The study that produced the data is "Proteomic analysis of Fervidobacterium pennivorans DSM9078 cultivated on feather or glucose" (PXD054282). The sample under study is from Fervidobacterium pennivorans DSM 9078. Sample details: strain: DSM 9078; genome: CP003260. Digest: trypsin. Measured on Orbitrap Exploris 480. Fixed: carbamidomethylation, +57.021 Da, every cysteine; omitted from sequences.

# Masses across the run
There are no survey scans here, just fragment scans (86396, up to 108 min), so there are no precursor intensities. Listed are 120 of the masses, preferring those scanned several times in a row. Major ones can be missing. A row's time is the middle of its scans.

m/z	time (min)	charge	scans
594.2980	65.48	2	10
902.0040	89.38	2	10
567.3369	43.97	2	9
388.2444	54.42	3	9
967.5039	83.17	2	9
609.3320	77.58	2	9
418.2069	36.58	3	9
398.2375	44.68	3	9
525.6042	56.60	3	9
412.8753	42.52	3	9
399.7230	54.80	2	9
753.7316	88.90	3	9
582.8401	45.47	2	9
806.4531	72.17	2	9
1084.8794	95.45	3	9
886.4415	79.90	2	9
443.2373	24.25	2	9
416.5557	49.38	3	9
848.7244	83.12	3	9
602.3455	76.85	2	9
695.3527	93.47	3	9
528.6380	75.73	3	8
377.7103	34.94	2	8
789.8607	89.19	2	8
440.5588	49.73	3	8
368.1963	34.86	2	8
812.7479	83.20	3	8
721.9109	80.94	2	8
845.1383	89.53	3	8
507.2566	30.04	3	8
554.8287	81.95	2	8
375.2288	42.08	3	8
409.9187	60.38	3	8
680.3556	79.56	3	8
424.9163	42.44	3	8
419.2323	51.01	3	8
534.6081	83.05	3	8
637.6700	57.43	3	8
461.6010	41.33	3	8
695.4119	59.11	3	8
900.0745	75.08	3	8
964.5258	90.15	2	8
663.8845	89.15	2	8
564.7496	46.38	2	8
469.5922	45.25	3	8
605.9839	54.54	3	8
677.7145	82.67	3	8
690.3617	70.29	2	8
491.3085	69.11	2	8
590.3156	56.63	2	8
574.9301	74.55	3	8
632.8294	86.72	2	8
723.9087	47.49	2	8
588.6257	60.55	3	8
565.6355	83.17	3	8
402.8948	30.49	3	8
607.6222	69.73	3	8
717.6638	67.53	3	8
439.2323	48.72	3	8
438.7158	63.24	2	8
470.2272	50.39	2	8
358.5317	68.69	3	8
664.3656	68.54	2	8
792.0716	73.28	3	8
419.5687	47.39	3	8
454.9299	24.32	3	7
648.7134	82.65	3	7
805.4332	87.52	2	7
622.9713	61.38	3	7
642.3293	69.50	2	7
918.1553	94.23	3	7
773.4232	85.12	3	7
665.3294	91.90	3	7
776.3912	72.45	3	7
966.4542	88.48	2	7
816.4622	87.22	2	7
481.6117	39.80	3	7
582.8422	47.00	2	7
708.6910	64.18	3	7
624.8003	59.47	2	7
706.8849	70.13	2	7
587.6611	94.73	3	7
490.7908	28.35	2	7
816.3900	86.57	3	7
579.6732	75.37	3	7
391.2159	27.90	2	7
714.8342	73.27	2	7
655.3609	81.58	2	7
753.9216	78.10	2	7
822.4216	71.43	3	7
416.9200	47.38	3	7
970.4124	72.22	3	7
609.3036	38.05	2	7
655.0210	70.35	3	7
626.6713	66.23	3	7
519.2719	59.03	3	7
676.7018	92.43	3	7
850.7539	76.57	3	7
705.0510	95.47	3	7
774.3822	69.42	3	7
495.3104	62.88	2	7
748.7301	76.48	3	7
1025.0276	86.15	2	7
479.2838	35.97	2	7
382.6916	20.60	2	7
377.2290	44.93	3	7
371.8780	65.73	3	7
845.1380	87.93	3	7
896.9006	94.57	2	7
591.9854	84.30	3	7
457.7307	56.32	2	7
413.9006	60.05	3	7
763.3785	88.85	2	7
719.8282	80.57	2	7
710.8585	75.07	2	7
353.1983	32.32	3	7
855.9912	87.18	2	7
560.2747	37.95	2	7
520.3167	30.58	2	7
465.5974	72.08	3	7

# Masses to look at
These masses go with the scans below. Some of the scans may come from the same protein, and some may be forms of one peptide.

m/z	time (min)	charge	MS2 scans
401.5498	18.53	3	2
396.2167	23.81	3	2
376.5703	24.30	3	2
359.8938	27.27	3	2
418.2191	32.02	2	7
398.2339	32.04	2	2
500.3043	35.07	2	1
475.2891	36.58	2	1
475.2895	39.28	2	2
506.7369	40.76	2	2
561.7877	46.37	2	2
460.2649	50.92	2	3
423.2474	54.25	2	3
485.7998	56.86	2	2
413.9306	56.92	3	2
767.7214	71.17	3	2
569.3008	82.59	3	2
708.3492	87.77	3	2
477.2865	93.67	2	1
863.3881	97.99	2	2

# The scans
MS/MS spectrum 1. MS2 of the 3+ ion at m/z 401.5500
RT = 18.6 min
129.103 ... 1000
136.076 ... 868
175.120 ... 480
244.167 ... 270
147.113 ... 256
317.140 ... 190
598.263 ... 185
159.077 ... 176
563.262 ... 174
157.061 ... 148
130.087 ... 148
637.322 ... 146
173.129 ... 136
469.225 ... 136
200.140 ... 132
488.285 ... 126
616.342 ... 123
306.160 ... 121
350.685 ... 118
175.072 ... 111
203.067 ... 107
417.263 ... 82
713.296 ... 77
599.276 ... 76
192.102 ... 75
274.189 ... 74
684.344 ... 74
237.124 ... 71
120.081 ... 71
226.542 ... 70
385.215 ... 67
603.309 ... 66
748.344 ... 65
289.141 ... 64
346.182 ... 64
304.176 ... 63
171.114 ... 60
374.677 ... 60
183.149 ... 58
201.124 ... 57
Peptide matches:
1. NIKVPNNTM(ox)R, probability 40%
2. SERVIDINEK, probability 15%
Another sequence also explains some of the peaks.
Protein: Indolepyruvate oxidoreductase subunit IorA (Ferpe_0303, H9UAA1), if the peptide is right
Marked peaks, assuming the first:
  175.120 y1
  748.344 y6
  374.677 y6^2
  317.140 y5-18^2
  684.344 y6-64
  200.140 a2

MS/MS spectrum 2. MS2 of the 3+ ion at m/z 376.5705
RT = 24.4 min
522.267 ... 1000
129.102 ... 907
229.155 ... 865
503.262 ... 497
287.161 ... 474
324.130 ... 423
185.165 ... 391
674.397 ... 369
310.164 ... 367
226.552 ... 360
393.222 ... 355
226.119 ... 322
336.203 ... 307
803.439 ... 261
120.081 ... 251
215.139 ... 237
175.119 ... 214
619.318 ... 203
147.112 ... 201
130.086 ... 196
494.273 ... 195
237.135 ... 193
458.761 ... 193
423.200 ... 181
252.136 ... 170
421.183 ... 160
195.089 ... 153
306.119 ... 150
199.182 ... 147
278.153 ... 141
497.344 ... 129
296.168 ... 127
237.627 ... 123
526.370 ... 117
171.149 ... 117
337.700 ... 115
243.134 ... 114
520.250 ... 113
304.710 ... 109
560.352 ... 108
Peptide matches:
1. KGVIKVPQMK, probability 90%
Protein: Indolepyruvate oxidoreductase subunit IorA (Ferpe_0303, H9UAA1)
Marked peaks:
  147.112 y1
  278.153 y2
  503.262 y4
  252.136 y4^2
  526.370 b5
  129.102 y1-18
  130.086 y1-17
  304.710 b6-17^2

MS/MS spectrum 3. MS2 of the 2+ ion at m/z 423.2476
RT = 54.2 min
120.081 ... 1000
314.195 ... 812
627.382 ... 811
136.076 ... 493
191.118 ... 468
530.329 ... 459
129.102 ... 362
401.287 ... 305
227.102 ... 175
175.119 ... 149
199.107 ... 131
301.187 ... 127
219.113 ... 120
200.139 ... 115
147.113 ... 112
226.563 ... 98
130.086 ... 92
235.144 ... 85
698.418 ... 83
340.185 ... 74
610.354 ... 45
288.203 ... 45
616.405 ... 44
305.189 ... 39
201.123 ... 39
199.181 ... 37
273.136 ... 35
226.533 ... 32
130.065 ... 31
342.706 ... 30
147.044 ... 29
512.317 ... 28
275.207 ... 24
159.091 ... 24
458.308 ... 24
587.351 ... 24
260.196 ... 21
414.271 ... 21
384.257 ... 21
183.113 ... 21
Peptide matches:
1. FAPELLR, probability 99%
Protein: Indolepyruvate oxidoreductase subunit IorA (Ferpe_0303, H9UAA1)
Marked peaks:
  175.119 y1
  288.203 y2
  401.287 y3
  530.329 y4
  627.382 y5
  314.195 y5^2
  698.418 y6
  219.113 b2
  384.257 y3-17
  512.317 y4-18
  610.354 y5-17
  305.189 y5-18^2
  191.118 a2
  199.107 internal PE-28
  227.102 internal PE
  340.185 internal PEL
  120.081 imm(F)

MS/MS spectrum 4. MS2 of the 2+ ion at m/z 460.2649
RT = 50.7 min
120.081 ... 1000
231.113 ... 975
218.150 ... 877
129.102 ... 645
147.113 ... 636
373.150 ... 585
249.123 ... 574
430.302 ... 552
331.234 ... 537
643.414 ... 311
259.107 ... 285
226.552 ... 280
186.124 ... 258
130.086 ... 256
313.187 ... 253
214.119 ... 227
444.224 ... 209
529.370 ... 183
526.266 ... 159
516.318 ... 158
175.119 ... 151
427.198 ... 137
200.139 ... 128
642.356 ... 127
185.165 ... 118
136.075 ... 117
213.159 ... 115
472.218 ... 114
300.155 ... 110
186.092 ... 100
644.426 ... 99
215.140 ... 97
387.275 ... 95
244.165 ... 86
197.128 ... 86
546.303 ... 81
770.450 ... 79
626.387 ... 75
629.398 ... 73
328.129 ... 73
Peptide matches:
1. EFNVVIAK, probability 99%
Protein: Indolepyruvate oxidoreductase subunit IorA (Ferpe_0303, H9UAA1)
Marked peaks:
  147.113 y1
  218.150 y2
  331.234 y3
  430.302 y4
  529.370 y5
  643.414 y6
  129.102 y1-18
  130.086 y1-17
  200.139 y2-18
  626.387 y6-17
  259.107 b2-18
  373.150 b3-18
  472.218 b4-18
  249.123 a2
  185.165 internal VI-28
  186.124 internal NV-28
  213.159 internal VI
  214.119 internal NV
  313.187 internal NVV
  120.081 imm(F)

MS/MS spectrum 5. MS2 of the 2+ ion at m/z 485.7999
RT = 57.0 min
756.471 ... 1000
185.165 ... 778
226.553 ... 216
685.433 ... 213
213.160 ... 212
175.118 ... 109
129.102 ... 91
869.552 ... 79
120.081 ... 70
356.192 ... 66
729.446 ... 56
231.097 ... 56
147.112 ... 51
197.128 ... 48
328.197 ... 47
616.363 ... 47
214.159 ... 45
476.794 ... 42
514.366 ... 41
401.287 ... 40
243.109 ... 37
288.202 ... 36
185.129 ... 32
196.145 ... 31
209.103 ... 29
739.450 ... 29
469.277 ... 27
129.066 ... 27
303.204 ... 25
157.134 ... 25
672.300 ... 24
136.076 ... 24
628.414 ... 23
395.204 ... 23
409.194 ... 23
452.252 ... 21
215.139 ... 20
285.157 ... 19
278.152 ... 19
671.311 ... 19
Peptide matches:
1. QILEAIGVK, probability 45%
2. QLLEAIGVK, probability 45%
The sequence fits with Ile and with Leu.
Protein: Indolepyruvate oxidoreductase subunit IorA (Ferpe_0303, H9UAA1)
Marked peaks, assuming the first:
  147.112 y1
  303.204 y3
  616.363 y6
  729.446 y7
  129.102 y1-18
  214.159 a2
  476.794 p-18^2
Probably co-isolated: VIAGNIILR, charge 2, m/z 484.82; its peaks: y1 175.118, b2 213.160, y2 288.202, y3 401.287, y5 628.414, y6 685.433, y7 756.471, y8 869.552

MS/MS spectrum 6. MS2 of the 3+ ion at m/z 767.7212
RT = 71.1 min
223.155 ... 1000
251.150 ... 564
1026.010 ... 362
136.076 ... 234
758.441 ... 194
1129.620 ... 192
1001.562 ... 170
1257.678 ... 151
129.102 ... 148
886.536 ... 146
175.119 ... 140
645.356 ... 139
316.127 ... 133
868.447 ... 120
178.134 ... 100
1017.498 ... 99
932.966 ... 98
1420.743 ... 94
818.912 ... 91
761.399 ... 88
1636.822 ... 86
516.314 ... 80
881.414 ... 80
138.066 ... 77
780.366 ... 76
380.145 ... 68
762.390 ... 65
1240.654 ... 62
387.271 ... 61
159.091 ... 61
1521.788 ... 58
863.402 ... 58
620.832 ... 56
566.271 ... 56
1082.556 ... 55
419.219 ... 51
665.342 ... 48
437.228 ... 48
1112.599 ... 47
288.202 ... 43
Peptide matches:
1. HIWEVDTYQQDKLEEVLR, probability 99%
Protein: Indolepyruvate oxidoreductase subunit IorA (Ferpe_0303, H9UAA1)
Marked peaks:
  175.119 y1
  288.202 y2
  387.271 y3
  516.314 y4
  645.356 y5
  758.441 y6
  886.536 y7
  1001.562 y8
  1129.620 y9
  1257.678 y10
  1420.743 y11
  1521.788 y12
  761.399 y12^2
  1636.822 y13
  818.912 y13^2
  868.447 y14^2
  932.966 y15^2
  1026.010 y16^2
  1082.556 y17^2
  251.150 b2
  437.228 b3
  566.271 b4
  665.342 b5
  780.366 b6
  881.414 b7
  1112.599 y9-17
  1240.654 y10-17
  620.832 y10-17^2
  1017.498 y16-17^2
  419.219 b3-18
  863.402 b7-18
  223.155 a2
  316.127 internal WE
  380.145 internal DTY
  136.076 imm(Y)
  159.091 imm(W)

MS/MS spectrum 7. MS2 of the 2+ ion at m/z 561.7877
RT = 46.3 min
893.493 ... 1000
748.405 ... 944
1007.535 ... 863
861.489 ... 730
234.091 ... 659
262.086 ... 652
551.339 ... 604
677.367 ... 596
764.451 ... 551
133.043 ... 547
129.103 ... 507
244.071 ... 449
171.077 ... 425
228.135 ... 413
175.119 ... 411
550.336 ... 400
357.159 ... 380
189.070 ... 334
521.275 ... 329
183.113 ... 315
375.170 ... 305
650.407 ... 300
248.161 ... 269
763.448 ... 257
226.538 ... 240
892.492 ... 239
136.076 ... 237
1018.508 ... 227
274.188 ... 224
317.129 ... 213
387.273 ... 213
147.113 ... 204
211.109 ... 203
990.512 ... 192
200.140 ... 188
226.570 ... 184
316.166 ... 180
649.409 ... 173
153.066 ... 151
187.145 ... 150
Peptide matches:
1. CTLAGVCITK, probability 99%
Protein: Indolepyruvate oxidoreductase subunit IorA (Ferpe_0303, H9UAA1)
Marked peaks:
  147.113 y1
  248.161 y2
  521.275 y4
  677.367 y6
  748.405 y7
  861.489 y8
  262.086 b2
  375.170 b3
  129.103 y1-18
  357.159 b3-18
  133.043 a1
  234.091 a2
  317.129 internal GVC
Probably co-isolated: INENVYIVR, charge 2, m/z 560.31; its peaks: y1 175.119, b2 228.135, y2 274.188, y3 387.273, y4 550.336, y5 649.409, y6 763.448, y7 892.492

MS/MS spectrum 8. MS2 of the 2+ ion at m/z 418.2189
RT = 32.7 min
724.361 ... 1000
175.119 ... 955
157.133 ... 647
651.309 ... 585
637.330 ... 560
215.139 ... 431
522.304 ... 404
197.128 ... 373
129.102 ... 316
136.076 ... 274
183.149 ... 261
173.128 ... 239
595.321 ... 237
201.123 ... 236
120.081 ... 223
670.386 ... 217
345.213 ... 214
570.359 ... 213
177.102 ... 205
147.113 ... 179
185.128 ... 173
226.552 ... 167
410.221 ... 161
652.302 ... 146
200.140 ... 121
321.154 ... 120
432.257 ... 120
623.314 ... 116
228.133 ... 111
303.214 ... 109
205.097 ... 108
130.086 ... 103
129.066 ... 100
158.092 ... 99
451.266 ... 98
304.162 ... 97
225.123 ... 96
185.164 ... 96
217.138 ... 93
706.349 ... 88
Peptide matches:
1. AIAFEER, probability 65%
Protein: Indolepyruvate oxidoreductase subunit IorA (Ferpe_0303, H9UAA1), if the peptide is right
Marked peaks:
  175.119 y1
  304.162 y2
  651.309 y5
  185.128 b2
  158.092 y1-17
  157.133 a2
  120.081 imm(F)

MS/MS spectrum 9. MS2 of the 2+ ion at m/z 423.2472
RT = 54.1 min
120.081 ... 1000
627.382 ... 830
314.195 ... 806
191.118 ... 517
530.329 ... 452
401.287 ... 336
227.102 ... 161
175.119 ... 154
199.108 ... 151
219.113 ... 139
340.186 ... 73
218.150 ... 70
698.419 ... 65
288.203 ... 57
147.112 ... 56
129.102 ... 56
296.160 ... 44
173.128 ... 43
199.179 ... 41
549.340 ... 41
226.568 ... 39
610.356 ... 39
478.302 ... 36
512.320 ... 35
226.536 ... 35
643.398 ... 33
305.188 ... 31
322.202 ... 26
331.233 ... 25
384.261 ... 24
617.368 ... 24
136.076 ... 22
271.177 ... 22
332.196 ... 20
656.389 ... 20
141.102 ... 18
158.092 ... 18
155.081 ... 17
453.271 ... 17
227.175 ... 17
Same precursor as scan 3 and at about the same time. The peaks in common include scan 3's b2, y1, y2, y3, y4, y5, y5^2 and y6.
Peptide matches:
1. FAPELLR, probability 99%
Protein: Indolepyruvate oxidoreductase subunit IorA (Ferpe_0303, H9UAA1)
Marked peaks:
  175.119 y1
  288.203 y2
  401.287 y3
  530.329 y4
  627.382 y5
  314.195 y5^2
  698.419 y6
  219.113 b2
  158.092 y1-17
  271.177 y2-17
  384.261 y3-17
  512.320 y4-18
  610.356 y5-17
  305.188 y5-18^2
  191.118 a2
  199.108 internal PE-28
  199.179 internal LL-28
  227.102 internal PE
  227.175 internal LL
  340.186 internal PEL
  453.271 internal PELL
  120.081 imm(F)

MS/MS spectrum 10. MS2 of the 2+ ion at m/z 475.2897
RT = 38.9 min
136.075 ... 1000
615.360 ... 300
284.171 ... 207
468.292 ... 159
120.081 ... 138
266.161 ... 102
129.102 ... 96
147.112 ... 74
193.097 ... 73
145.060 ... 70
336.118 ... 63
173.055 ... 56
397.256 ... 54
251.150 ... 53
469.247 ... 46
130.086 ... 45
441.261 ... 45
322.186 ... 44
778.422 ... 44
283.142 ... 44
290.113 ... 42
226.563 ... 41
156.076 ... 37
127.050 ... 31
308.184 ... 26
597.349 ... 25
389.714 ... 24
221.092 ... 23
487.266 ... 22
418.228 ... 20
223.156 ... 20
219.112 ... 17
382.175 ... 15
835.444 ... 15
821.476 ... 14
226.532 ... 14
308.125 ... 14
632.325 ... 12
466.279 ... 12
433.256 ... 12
Peptide matches:
1. KAITEFLK, probability 90%
Protein: Indolepyruvate oxidoreductase subunit IorA (Ferpe_0303, H9UAA1)
Marked peaks:
  147.112 y1
  821.476 y7
  129.102 y1-18
  130.086 y1-17
  466.279 p-18^2
  120.081 imm(F)
Probably co-isolated: DGYFALHK, charge 2, m/z 475.74; its peaks: b2 173.055, y2 284.171, b3 336.118, y3 397.256, y4 468.292, y5 615.360, y6 778.422, y7 835.444

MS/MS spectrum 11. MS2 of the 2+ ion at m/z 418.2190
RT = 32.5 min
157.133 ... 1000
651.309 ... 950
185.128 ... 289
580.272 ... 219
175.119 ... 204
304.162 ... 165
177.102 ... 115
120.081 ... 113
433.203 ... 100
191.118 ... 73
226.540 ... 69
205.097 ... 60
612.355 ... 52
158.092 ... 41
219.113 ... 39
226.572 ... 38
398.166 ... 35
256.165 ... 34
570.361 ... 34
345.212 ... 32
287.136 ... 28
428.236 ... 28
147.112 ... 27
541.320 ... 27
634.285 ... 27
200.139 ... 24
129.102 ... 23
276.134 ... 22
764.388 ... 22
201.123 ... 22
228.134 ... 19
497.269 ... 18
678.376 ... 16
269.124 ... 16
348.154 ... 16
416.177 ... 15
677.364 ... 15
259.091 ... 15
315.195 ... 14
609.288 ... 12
Peptide matches:
1. AIAFEER, probability 99%
Protein: Indolepyruvate oxidoreductase subunit IorA (Ferpe_0303, H9UAA1)
Marked peaks:
  175.119 y1
  304.162 y2
  433.203 y3
  580.272 y4
  651.309 y5
  764.388 y6
  185.128 b2
  256.165 b3
  158.092 y1-17
  287.136 y2-17
  416.177 y3-17
  634.285 y5-17
  157.133 a2
  191.118 internal AF-28
  219.113 internal AF
  259.091 internal EE
  348.154 internal AFE
  120.081 imm(F)

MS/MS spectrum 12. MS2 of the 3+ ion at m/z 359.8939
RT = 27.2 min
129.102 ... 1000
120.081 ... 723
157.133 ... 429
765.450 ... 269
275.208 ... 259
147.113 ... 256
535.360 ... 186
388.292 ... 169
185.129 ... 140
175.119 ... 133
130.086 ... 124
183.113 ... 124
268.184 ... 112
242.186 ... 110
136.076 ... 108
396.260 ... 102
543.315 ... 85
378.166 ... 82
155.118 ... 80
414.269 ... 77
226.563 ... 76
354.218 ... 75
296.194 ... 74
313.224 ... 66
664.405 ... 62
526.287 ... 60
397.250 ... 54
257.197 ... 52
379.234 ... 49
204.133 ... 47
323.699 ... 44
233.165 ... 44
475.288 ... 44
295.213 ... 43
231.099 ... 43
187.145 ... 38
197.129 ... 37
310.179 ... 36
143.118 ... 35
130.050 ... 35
Peptide matches:
1. KAITEFLKK, probability 99%
Protein: Indolepyruvate oxidoreductase subunit IorA (Ferpe_0303, H9UAA1)
Marked peaks:
  147.113 y1
  275.208 y2
  388.292 y3
  535.360 y4
  268.184 y4^2
  664.405 y5
  765.450 y6
  475.288 y8^2
  313.224 b3
  414.269 b4
  543.315 b5
  129.102 y1-18
  130.086 y1-17
  257.197 y2-18
  323.699 y5-18^2
  183.113 b2-17
  295.213 b3-18
  296.194 b3-17
  396.260 b4-18
  526.287 b5-17
  354.218 p-17^3
  157.133 internal AI-28
  185.129 internal AI
  231.099 internal TE
  242.186 internal LK
  378.166 internal TEF
  120.081 imm(F)

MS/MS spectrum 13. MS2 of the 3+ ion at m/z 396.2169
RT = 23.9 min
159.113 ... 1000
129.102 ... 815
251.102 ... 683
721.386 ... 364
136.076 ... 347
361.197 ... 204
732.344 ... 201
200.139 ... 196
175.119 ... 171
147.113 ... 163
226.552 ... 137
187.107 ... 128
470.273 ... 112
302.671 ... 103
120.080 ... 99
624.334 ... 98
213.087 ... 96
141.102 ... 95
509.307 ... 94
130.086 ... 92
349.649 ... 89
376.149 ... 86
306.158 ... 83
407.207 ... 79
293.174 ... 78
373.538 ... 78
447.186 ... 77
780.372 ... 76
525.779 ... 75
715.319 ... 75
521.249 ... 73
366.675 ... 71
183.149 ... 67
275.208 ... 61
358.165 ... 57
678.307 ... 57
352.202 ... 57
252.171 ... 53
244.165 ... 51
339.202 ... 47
Peptide matches:
1. NIKVPNNTMR, probability 99%
Protein: Indolepyruvate oxidoreductase subunit IorA (Ferpe_0303, H9UAA1)
Marked peaks:
  175.119 y1
  306.158 y2
  407.207 y3
  521.249 y4
  732.344 y6
  366.675 y6^2
  715.319 y6-17
  358.165 y6-17^2
  339.202 b3-17
  200.139 a2

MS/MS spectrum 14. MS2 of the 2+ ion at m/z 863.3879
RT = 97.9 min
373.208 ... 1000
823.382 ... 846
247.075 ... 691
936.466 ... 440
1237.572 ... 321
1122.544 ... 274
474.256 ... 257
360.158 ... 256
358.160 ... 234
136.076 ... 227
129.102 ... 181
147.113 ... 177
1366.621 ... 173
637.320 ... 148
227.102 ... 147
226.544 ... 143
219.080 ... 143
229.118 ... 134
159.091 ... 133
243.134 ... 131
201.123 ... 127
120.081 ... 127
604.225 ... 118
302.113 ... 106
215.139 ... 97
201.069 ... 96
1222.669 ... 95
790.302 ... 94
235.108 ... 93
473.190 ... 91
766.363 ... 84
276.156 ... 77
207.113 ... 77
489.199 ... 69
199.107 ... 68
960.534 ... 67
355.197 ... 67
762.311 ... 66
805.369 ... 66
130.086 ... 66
Peptide matches:
1. MDLEDWIGEYTPEK, probability 99%
Protein: Indolepyruvate oxidoreductase subunit IorA (Ferpe_0303, H9UAA1)
Marked peaks:
  147.113 y1
  276.156 y2
  373.208 y3
  474.256 y4
  637.320 y5
  766.363 y6
  823.382 y7
  936.466 y8
  1122.544 y9
  1237.572 y10
  1366.621 y11
  247.075 b2
  360.158 b3
  489.199 b4
  604.225 b5
  790.302 b6
  129.102 y1-18
  130.086 y1-17
  355.197 y3-18
  805.369 y7-18
  219.080 a2
  762.311 a6
  199.107 internal TP
  201.123 internal DL-28
  215.139 internal LE-28
  227.102 internal PE
  229.118 internal DL
  243.134 internal LE
  302.113 internal DW
  358.160 internal DLE
  473.190 internal DLED
  136.076 imm(Y)
  159.091 imm(W)

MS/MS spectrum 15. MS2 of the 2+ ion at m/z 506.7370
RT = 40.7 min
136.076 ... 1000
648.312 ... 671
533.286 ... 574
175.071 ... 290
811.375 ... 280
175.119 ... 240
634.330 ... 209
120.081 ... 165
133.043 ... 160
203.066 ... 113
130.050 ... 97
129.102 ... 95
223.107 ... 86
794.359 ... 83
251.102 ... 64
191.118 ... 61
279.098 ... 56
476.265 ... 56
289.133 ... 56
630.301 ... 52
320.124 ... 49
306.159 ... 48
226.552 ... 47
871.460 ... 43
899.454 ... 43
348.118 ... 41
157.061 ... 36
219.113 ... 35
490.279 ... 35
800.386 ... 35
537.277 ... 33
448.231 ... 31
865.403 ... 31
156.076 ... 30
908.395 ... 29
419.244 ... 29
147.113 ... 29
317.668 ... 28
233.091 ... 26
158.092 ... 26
Peptide matches:
1. FACPSFQR, probability 99%
Protein: Indolepyruvate oxidoreductase subunit IorA (Ferpe_0303, H9UAA1)
Marked peaks:
  175.119 y1
  537.277 y4
  634.330 y5
  317.668 y5^2
  794.359 y6
  865.403 y7
  219.113 b2
  158.092 y1-17
  191.118 a2
  120.081 imm(F)
  133.043 imm(C(cam))

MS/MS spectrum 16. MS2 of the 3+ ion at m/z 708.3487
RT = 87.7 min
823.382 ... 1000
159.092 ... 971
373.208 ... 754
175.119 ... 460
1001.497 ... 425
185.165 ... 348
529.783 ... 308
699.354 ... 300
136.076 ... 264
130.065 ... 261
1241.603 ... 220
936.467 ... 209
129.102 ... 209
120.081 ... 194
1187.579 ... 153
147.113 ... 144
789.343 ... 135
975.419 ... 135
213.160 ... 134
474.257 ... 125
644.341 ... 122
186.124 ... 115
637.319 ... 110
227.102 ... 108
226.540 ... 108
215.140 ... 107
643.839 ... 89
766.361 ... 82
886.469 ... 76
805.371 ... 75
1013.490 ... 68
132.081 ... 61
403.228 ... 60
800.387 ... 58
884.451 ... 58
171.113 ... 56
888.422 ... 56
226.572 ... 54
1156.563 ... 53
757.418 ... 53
Compared with scan 14, this peptide measures about 397.26 Da heavier. Shared peaks include scan 14's y1, y3, y4, y5, y6, y7 and y8. Moved by the same mass: that scan's b2 to 644.341 (b6 here), b4 to 886.469 (b8 here), b5 to 1001.497 (b9 here), b6 to 1187.579 (b10 here).
Peptide matches:
1. IVGKMDLEDWIGEYTPEK, probability 99%
Protein: Indolepyruvate oxidoreductase subunit IorA (Ferpe_0303, H9UAA1)
Marked peaks:
  147.113 y1
  373.208 y3
  474.257 y4
  637.319 y5
  766.361 y6
  823.382 y7
  936.467 y8
  213.160 b2
  644.341 b6
  886.469 b8
  1001.497 b9
  1187.579 b10
  129.102 y1-18
  805.371 y7-18
  185.165 a2
  171.113 internal IG
  186.124 internal GK
  227.102 internal PE
  136.076 imm(Y)
  159.092 imm(W)

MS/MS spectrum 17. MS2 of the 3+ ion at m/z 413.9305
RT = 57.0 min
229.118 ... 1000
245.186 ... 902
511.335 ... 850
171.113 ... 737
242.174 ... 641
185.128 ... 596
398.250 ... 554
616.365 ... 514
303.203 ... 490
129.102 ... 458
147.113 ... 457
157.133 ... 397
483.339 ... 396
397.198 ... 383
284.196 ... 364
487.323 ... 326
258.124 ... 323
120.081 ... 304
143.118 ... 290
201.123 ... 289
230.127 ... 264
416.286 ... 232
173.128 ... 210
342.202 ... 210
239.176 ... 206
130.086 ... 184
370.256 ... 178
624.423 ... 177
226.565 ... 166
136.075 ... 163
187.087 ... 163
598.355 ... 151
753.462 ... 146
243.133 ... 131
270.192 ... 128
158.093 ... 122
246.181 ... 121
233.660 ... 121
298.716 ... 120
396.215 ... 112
Peptide matches:
1. IRQILEAIGVK, probability 50%
2. IRQLLEAIGVK, probability 50%
The sequence fits with Ile and with Leu.
Protein: Indolepyruvate oxidoreductase subunit IorA (Ferpe_0303, H9UAA1)
Marked peaks, assuming the first:
  147.113 y1
  246.181 y2
  303.203 y3
  416.286 y4
  487.323 y5
  616.365 y6
  270.192 b2
  398.250 b3
  511.335 b4
  624.423 b5
  753.462 b6
  129.102 y1-18
  130.086 y1-17
  598.355 y6-18
  370.256 a3
  483.339 a4

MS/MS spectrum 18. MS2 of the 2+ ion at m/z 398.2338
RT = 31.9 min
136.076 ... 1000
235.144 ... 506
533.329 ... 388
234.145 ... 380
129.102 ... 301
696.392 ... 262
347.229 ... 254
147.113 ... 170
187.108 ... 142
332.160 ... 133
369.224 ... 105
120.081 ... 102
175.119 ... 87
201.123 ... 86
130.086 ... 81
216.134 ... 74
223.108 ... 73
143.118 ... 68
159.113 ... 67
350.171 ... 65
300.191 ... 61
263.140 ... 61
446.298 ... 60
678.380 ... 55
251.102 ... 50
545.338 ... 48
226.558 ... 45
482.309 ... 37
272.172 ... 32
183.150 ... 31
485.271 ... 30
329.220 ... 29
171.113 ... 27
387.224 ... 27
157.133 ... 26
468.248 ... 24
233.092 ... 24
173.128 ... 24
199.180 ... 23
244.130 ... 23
Peptide matches:
1. VYSVLSK, probability 99%
Protein: Indolepyruvate oxidoreductase subunit IorA (Ferpe_0303, H9UAA1)
Marked peaks:
  147.113 y1
  234.145 y2
  347.229 y3
  446.298 y4
  533.329 y5
  696.392 y6
  263.140 b2
  350.171 b3
  129.102 y1-18
  130.086 y1-17
  216.134 y2-18
  329.220 y3-18
  678.380 y6-18
  332.160 b3-18
  235.144 a2
  159.113 internal SV-28
  173.128 internal LS-28
  187.108 internal SV
  201.123 internal LS
  223.108 internal YS-28
  233.092 internal YS-18
  251.102 internal YS
  300.191 internal SVL
  387.224 internal SVLS
  136.076 imm(Y)

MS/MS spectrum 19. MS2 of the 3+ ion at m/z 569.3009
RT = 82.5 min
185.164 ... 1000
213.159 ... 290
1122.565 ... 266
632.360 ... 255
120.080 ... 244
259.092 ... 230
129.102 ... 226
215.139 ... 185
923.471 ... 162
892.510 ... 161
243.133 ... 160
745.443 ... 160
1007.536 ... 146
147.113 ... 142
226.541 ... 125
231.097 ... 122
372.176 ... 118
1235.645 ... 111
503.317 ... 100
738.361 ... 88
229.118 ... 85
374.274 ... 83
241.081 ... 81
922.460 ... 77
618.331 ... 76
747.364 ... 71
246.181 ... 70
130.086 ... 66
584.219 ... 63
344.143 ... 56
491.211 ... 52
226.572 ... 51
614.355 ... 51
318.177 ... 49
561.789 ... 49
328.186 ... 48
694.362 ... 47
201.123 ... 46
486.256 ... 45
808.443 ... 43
Peptide matches:
1. VLEELDDFIEEKVK, probability 99%
Protein: Indolepyruvate oxidoreductase subunit IorA (Ferpe_0303, H9UAA1)
Marked peaks:
  147.113 y1
  246.181 y2
  374.274 y3
  503.317 y4
  632.360 y5
  745.443 y6
  892.510 y7
  1007.536 y8
  1122.565 y9
  561.789 y9^2
  1235.645 y10
  618.331 y10^2
  747.364 y12^2
  213.159 b2
  129.102 y1-18
  130.086 y1-17
  614.355 y5-18
  738.361 y12-18^2
  185.164 a2
  201.123 internal LD-28
  215.139 internal LE-28
  229.118 internal LD
  231.097 internal EE-28
  241.081 internal EE-18
  243.133 internal LE
  259.092 internal EE
  344.143 internal LDD
  372.176 internal LEE
  486.256 internal EEKV
  491.211 internal LDDF
  120.080 imm(F)

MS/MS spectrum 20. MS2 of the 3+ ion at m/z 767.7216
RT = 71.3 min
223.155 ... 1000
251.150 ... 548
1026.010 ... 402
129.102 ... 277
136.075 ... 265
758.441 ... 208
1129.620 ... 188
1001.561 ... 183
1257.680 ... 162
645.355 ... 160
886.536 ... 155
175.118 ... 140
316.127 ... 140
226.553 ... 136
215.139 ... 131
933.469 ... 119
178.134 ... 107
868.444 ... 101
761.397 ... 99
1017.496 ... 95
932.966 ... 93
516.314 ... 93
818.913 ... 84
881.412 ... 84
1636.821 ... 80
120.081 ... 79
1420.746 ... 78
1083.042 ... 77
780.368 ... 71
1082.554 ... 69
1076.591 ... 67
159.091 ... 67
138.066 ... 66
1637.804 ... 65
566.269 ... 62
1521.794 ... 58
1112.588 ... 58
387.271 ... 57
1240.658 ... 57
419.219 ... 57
Same precursor as scan 6 and at about the same time. Recurring here: that scan's y12, y12^2, y13, y13^2, y14^2, y15^2, y16^2 and y17^2.
Peptide matches:
1. HIWEVDTYQQDKLEEVLR, probability 99%
Protein: Indolepyruvate oxidoreductase subunit IorA (Ferpe_0303, H9UAA1)
Marked peaks:
  175.118 y1
  387.271 y3
  516.314 y4
  645.355 y5
  758.441 y6
  886.536 y7
  1001.561 y8
  1129.620 y9
  1257.680 y10
  1420.746 y11
  1521.794 y12
  761.397 y12^2
  1636.821 y13
  818.913 y13^2
  868.444 y14^2
  932.966 y15^2
  1026.010 y16^2
  1082.554 y17^2
  251.150 b2
  566.269 b4
  780.368 b6
  881.412 b7
  1112.588 y9-17
  1240.658 y10-17
  1017.496 y16-17^2
  419.219 b3-18
  223.155 a2
  316.127 internal WE
  136.075 imm(Y)
  159.091 imm(W)
  933.469 y15^2 M+1

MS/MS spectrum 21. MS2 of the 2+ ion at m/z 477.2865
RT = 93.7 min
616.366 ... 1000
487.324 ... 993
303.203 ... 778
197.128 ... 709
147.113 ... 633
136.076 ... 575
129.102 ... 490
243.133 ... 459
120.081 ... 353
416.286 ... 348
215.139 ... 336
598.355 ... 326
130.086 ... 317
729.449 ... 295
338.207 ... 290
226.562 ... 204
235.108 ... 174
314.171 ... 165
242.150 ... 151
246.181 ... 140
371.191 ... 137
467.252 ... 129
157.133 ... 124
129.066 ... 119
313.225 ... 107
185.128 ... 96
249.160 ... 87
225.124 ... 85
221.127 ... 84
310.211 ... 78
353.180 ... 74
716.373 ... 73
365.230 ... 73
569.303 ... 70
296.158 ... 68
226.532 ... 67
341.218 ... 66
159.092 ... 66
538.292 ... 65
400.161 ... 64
Peptide matches:
1. (pyro)-QILEAIGVK, probability 50%
2. (pyro)-QLLEAIGVK, probability 50%
The sequence fits with Ile and with Leu.
Protein: Indolepyruvate oxidoreductase subunit IorA (Ferpe_0303, H9UAA1)
Marked peaks, assuming the first:
  147.113 y1
  246.181 y2
  303.203 y3
  416.286 y4
  487.324 y5
  616.366 y6
  729.449 y7
  365.230 y7^2
  225.124 b2
  338.207 b3
  467.252 b4
  538.292 b5
  129.102 y1-18
  130.086 y1-17
  598.355 y6-18
  197.128 a2
  310.211 a3
  157.133 internal AI-28
  185.128 internal AI
  215.139 internal LE-28
  242.150 internal AIG
  243.133 internal LE
  296.158 internal LEA-18
  314.171 internal LEA
  341.218 internal AIGV
  371.191 internal EAIG

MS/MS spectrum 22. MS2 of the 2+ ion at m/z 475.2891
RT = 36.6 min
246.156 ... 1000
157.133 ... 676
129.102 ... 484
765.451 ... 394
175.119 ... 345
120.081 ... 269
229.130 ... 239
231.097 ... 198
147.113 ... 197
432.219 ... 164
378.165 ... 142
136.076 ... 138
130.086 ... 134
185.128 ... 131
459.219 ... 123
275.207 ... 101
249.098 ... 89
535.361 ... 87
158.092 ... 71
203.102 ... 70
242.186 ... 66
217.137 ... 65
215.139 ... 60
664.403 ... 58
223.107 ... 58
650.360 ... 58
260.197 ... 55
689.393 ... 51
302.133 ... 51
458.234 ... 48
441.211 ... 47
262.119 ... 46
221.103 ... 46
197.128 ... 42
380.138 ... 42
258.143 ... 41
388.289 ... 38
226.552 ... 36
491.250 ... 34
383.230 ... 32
Against scan 12, the neutral mass is about 128.10 Da lighter. Shared peaks include that scan's y1, y2, y3, y4, y5 and y6. Moved by the same mass: that scan's b3 to 185.128 (b2 here).
Peptide matches:
1. AITEFLKK, probability 99%
Protein: Indolepyruvate oxidoreductase subunit IorA (Ferpe_0303, H9UAA1)
Marked peaks:
  147.113 y1
  275.207 y2
  388.289 y3
  535.361 y4
  664.403 y5
  765.451 y6
  383.230 y6^2
  185.128 b2
  129.102 y1-18
  130.086 y1-17
  157.133 a2
  378.165 internal TEF
  491.250 internal ITEF
  120.081 imm(F)

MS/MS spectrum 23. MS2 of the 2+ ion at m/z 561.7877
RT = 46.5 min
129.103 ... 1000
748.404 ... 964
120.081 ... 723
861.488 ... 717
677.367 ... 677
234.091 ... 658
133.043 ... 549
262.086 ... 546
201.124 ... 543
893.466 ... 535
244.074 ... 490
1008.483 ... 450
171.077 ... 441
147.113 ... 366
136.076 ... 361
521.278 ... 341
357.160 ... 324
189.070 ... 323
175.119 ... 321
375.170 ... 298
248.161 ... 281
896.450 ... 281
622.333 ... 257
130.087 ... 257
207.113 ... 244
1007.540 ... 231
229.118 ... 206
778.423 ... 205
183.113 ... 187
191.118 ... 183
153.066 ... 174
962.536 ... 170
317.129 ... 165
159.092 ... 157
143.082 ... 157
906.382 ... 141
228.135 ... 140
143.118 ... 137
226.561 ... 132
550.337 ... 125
The same precursor as scan 7 and at about the same time. The peaks in common include scan 7's b2, b3, y1, y2, y4, y6, y7 and y8.
Peptide matches:
1. CTLAGVCITK, probability 99%
Protein: Indolepyruvate oxidoreductase subunit IorA (Ferpe_0303, H9UAA1)
Marked peaks:
  147.113 y1
  248.161 y2
  521.278 y4
  677.367 y6
  748.404 y7
  861.488 y8
  962.536 y9
  262.086 b2
  375.170 b3
  129.103 y1-18
  130.087 y1-17
  244.074 b2-18
  357.160 b3-18
  133.043 a1
  234.091 a2
  228.135 internal AGV
  317.129 internal GVC

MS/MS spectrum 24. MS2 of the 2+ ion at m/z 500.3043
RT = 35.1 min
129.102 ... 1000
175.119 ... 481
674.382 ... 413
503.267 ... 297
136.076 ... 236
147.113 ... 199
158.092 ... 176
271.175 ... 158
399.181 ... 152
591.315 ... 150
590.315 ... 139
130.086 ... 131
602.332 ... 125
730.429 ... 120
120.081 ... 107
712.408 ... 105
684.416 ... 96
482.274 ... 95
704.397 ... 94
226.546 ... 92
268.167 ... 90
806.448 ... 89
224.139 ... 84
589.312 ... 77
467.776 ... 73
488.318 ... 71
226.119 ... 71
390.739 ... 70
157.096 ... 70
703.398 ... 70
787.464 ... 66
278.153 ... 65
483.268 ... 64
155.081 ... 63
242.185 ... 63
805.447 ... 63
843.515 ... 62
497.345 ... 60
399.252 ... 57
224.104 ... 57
Relative to scan 2, this peptide measures about 128.10 Da lighter. Recurring here: scan 2's y1, y2 and y4.
Peptide matches:
1. GVIKVPQMK, probability 99%
Protein: Indolepyruvate oxidoreductase subunit IorA (Ferpe_0303, H9UAA1)
Marked peaks:
  147.113 y1
  278.153 y2
  503.267 y4
  602.332 y5
  730.429 y6
  843.515 y7
  157.096 b2
  497.345 b5
  130.086 y1-17
  129.102 a2
  242.185 a3

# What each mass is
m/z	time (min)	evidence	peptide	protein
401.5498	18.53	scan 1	NIKVPNNTM(ox)R (only a guess)	Indolepyruvate oxidoreductase subunit IorA (H9UAA1), if the peptide is right
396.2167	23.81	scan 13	NIKVPNNTMR	Indolepyruvate oxidoreductase subunit IorA (H9UAA1)
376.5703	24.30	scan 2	KGVIKVPQMK	Indolepyruvate oxidoreductase subunit IorA (H9UAA1)
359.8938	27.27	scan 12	KAITEFLKK	Indolepyruvate oxidoreductase subunit IorA (H9UAA1)
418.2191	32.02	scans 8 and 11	AIAFEER	Indolepyruvate oxidoreductase subunit IorA (H9UAA1)
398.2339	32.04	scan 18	VYSVLSK	Indolepyruvate oxidoreductase subunit IorA (H9UAA1)
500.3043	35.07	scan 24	GVIKVPQMK	Indolepyruvate oxidoreductase subunit IorA (H9UAA1)
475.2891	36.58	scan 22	AITEFLKK	Indolepyruvate oxidoreductase subunit IorA (H9UAA1)
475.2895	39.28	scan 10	KAITEFLK	Indolepyruvate oxidoreductase subunit IorA (H9UAA1)
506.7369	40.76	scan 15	FACPSFQR	Indolepyruvate oxidoreductase subunit IorA (H9UAA1)
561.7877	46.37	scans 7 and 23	CTLAGVCITK	Indolepyruvate oxidoreductase subunit IorA (H9UAA1)
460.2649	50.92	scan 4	EFNVVIAK	Indolepyruvate oxidoreductase subunit IorA (H9UAA1)
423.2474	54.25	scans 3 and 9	FAPELLR	Indolepyruvate oxidoreductase subunit IorA (H9UAA1)
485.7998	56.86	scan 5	QILEAIGVK (I or L uncertain)	Indolepyruvate oxidoreductase subunit IorA (H9UAA1)
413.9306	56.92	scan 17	IRQILEAIGVK (I or L uncertain)	Indolepyruvate oxidoreductase subunit IorA (H9UAA1)
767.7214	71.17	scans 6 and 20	HIWEVDTYQQDKLEEVLR	Indolepyruvate oxidoreductase subunit IorA (H9UAA1)
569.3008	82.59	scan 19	VLEELDDFIEEKVK	Indolepyruvate oxidoreductase subunit IorA (H9UAA1)
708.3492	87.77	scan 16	IVGKMDLEDWIGEYTPEK	Indolepyruvate oxidoreductase subunit IorA (H9UAA1)
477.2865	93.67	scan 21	(pyro)-QILEAIGVK (I or L uncertain)	Indolepyruvate oxidoreductase subunit IorA (H9UAA1)
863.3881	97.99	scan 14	MDLEDWIGEYTPEK	Indolepyruvate oxidoreductase subunit IorA (H9UAA1)

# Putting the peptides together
- Scans 2, 3, 4, 5, 6, 7, 9, 10, 11, 12, 13, 14, 15, 16, 17, 18, 19, 20, 21, 22, 23 and 24: 18 peptides of Indolepyruvate oxidoreductase subunit IorA (Ferpe_0303, H9UAA1). These scans cover residues 284-292, 298-318, 323-364, 490-518, 525-532, 546-555 and 560-577 of its 617 residues. Scans 1 and 8 may belong here too.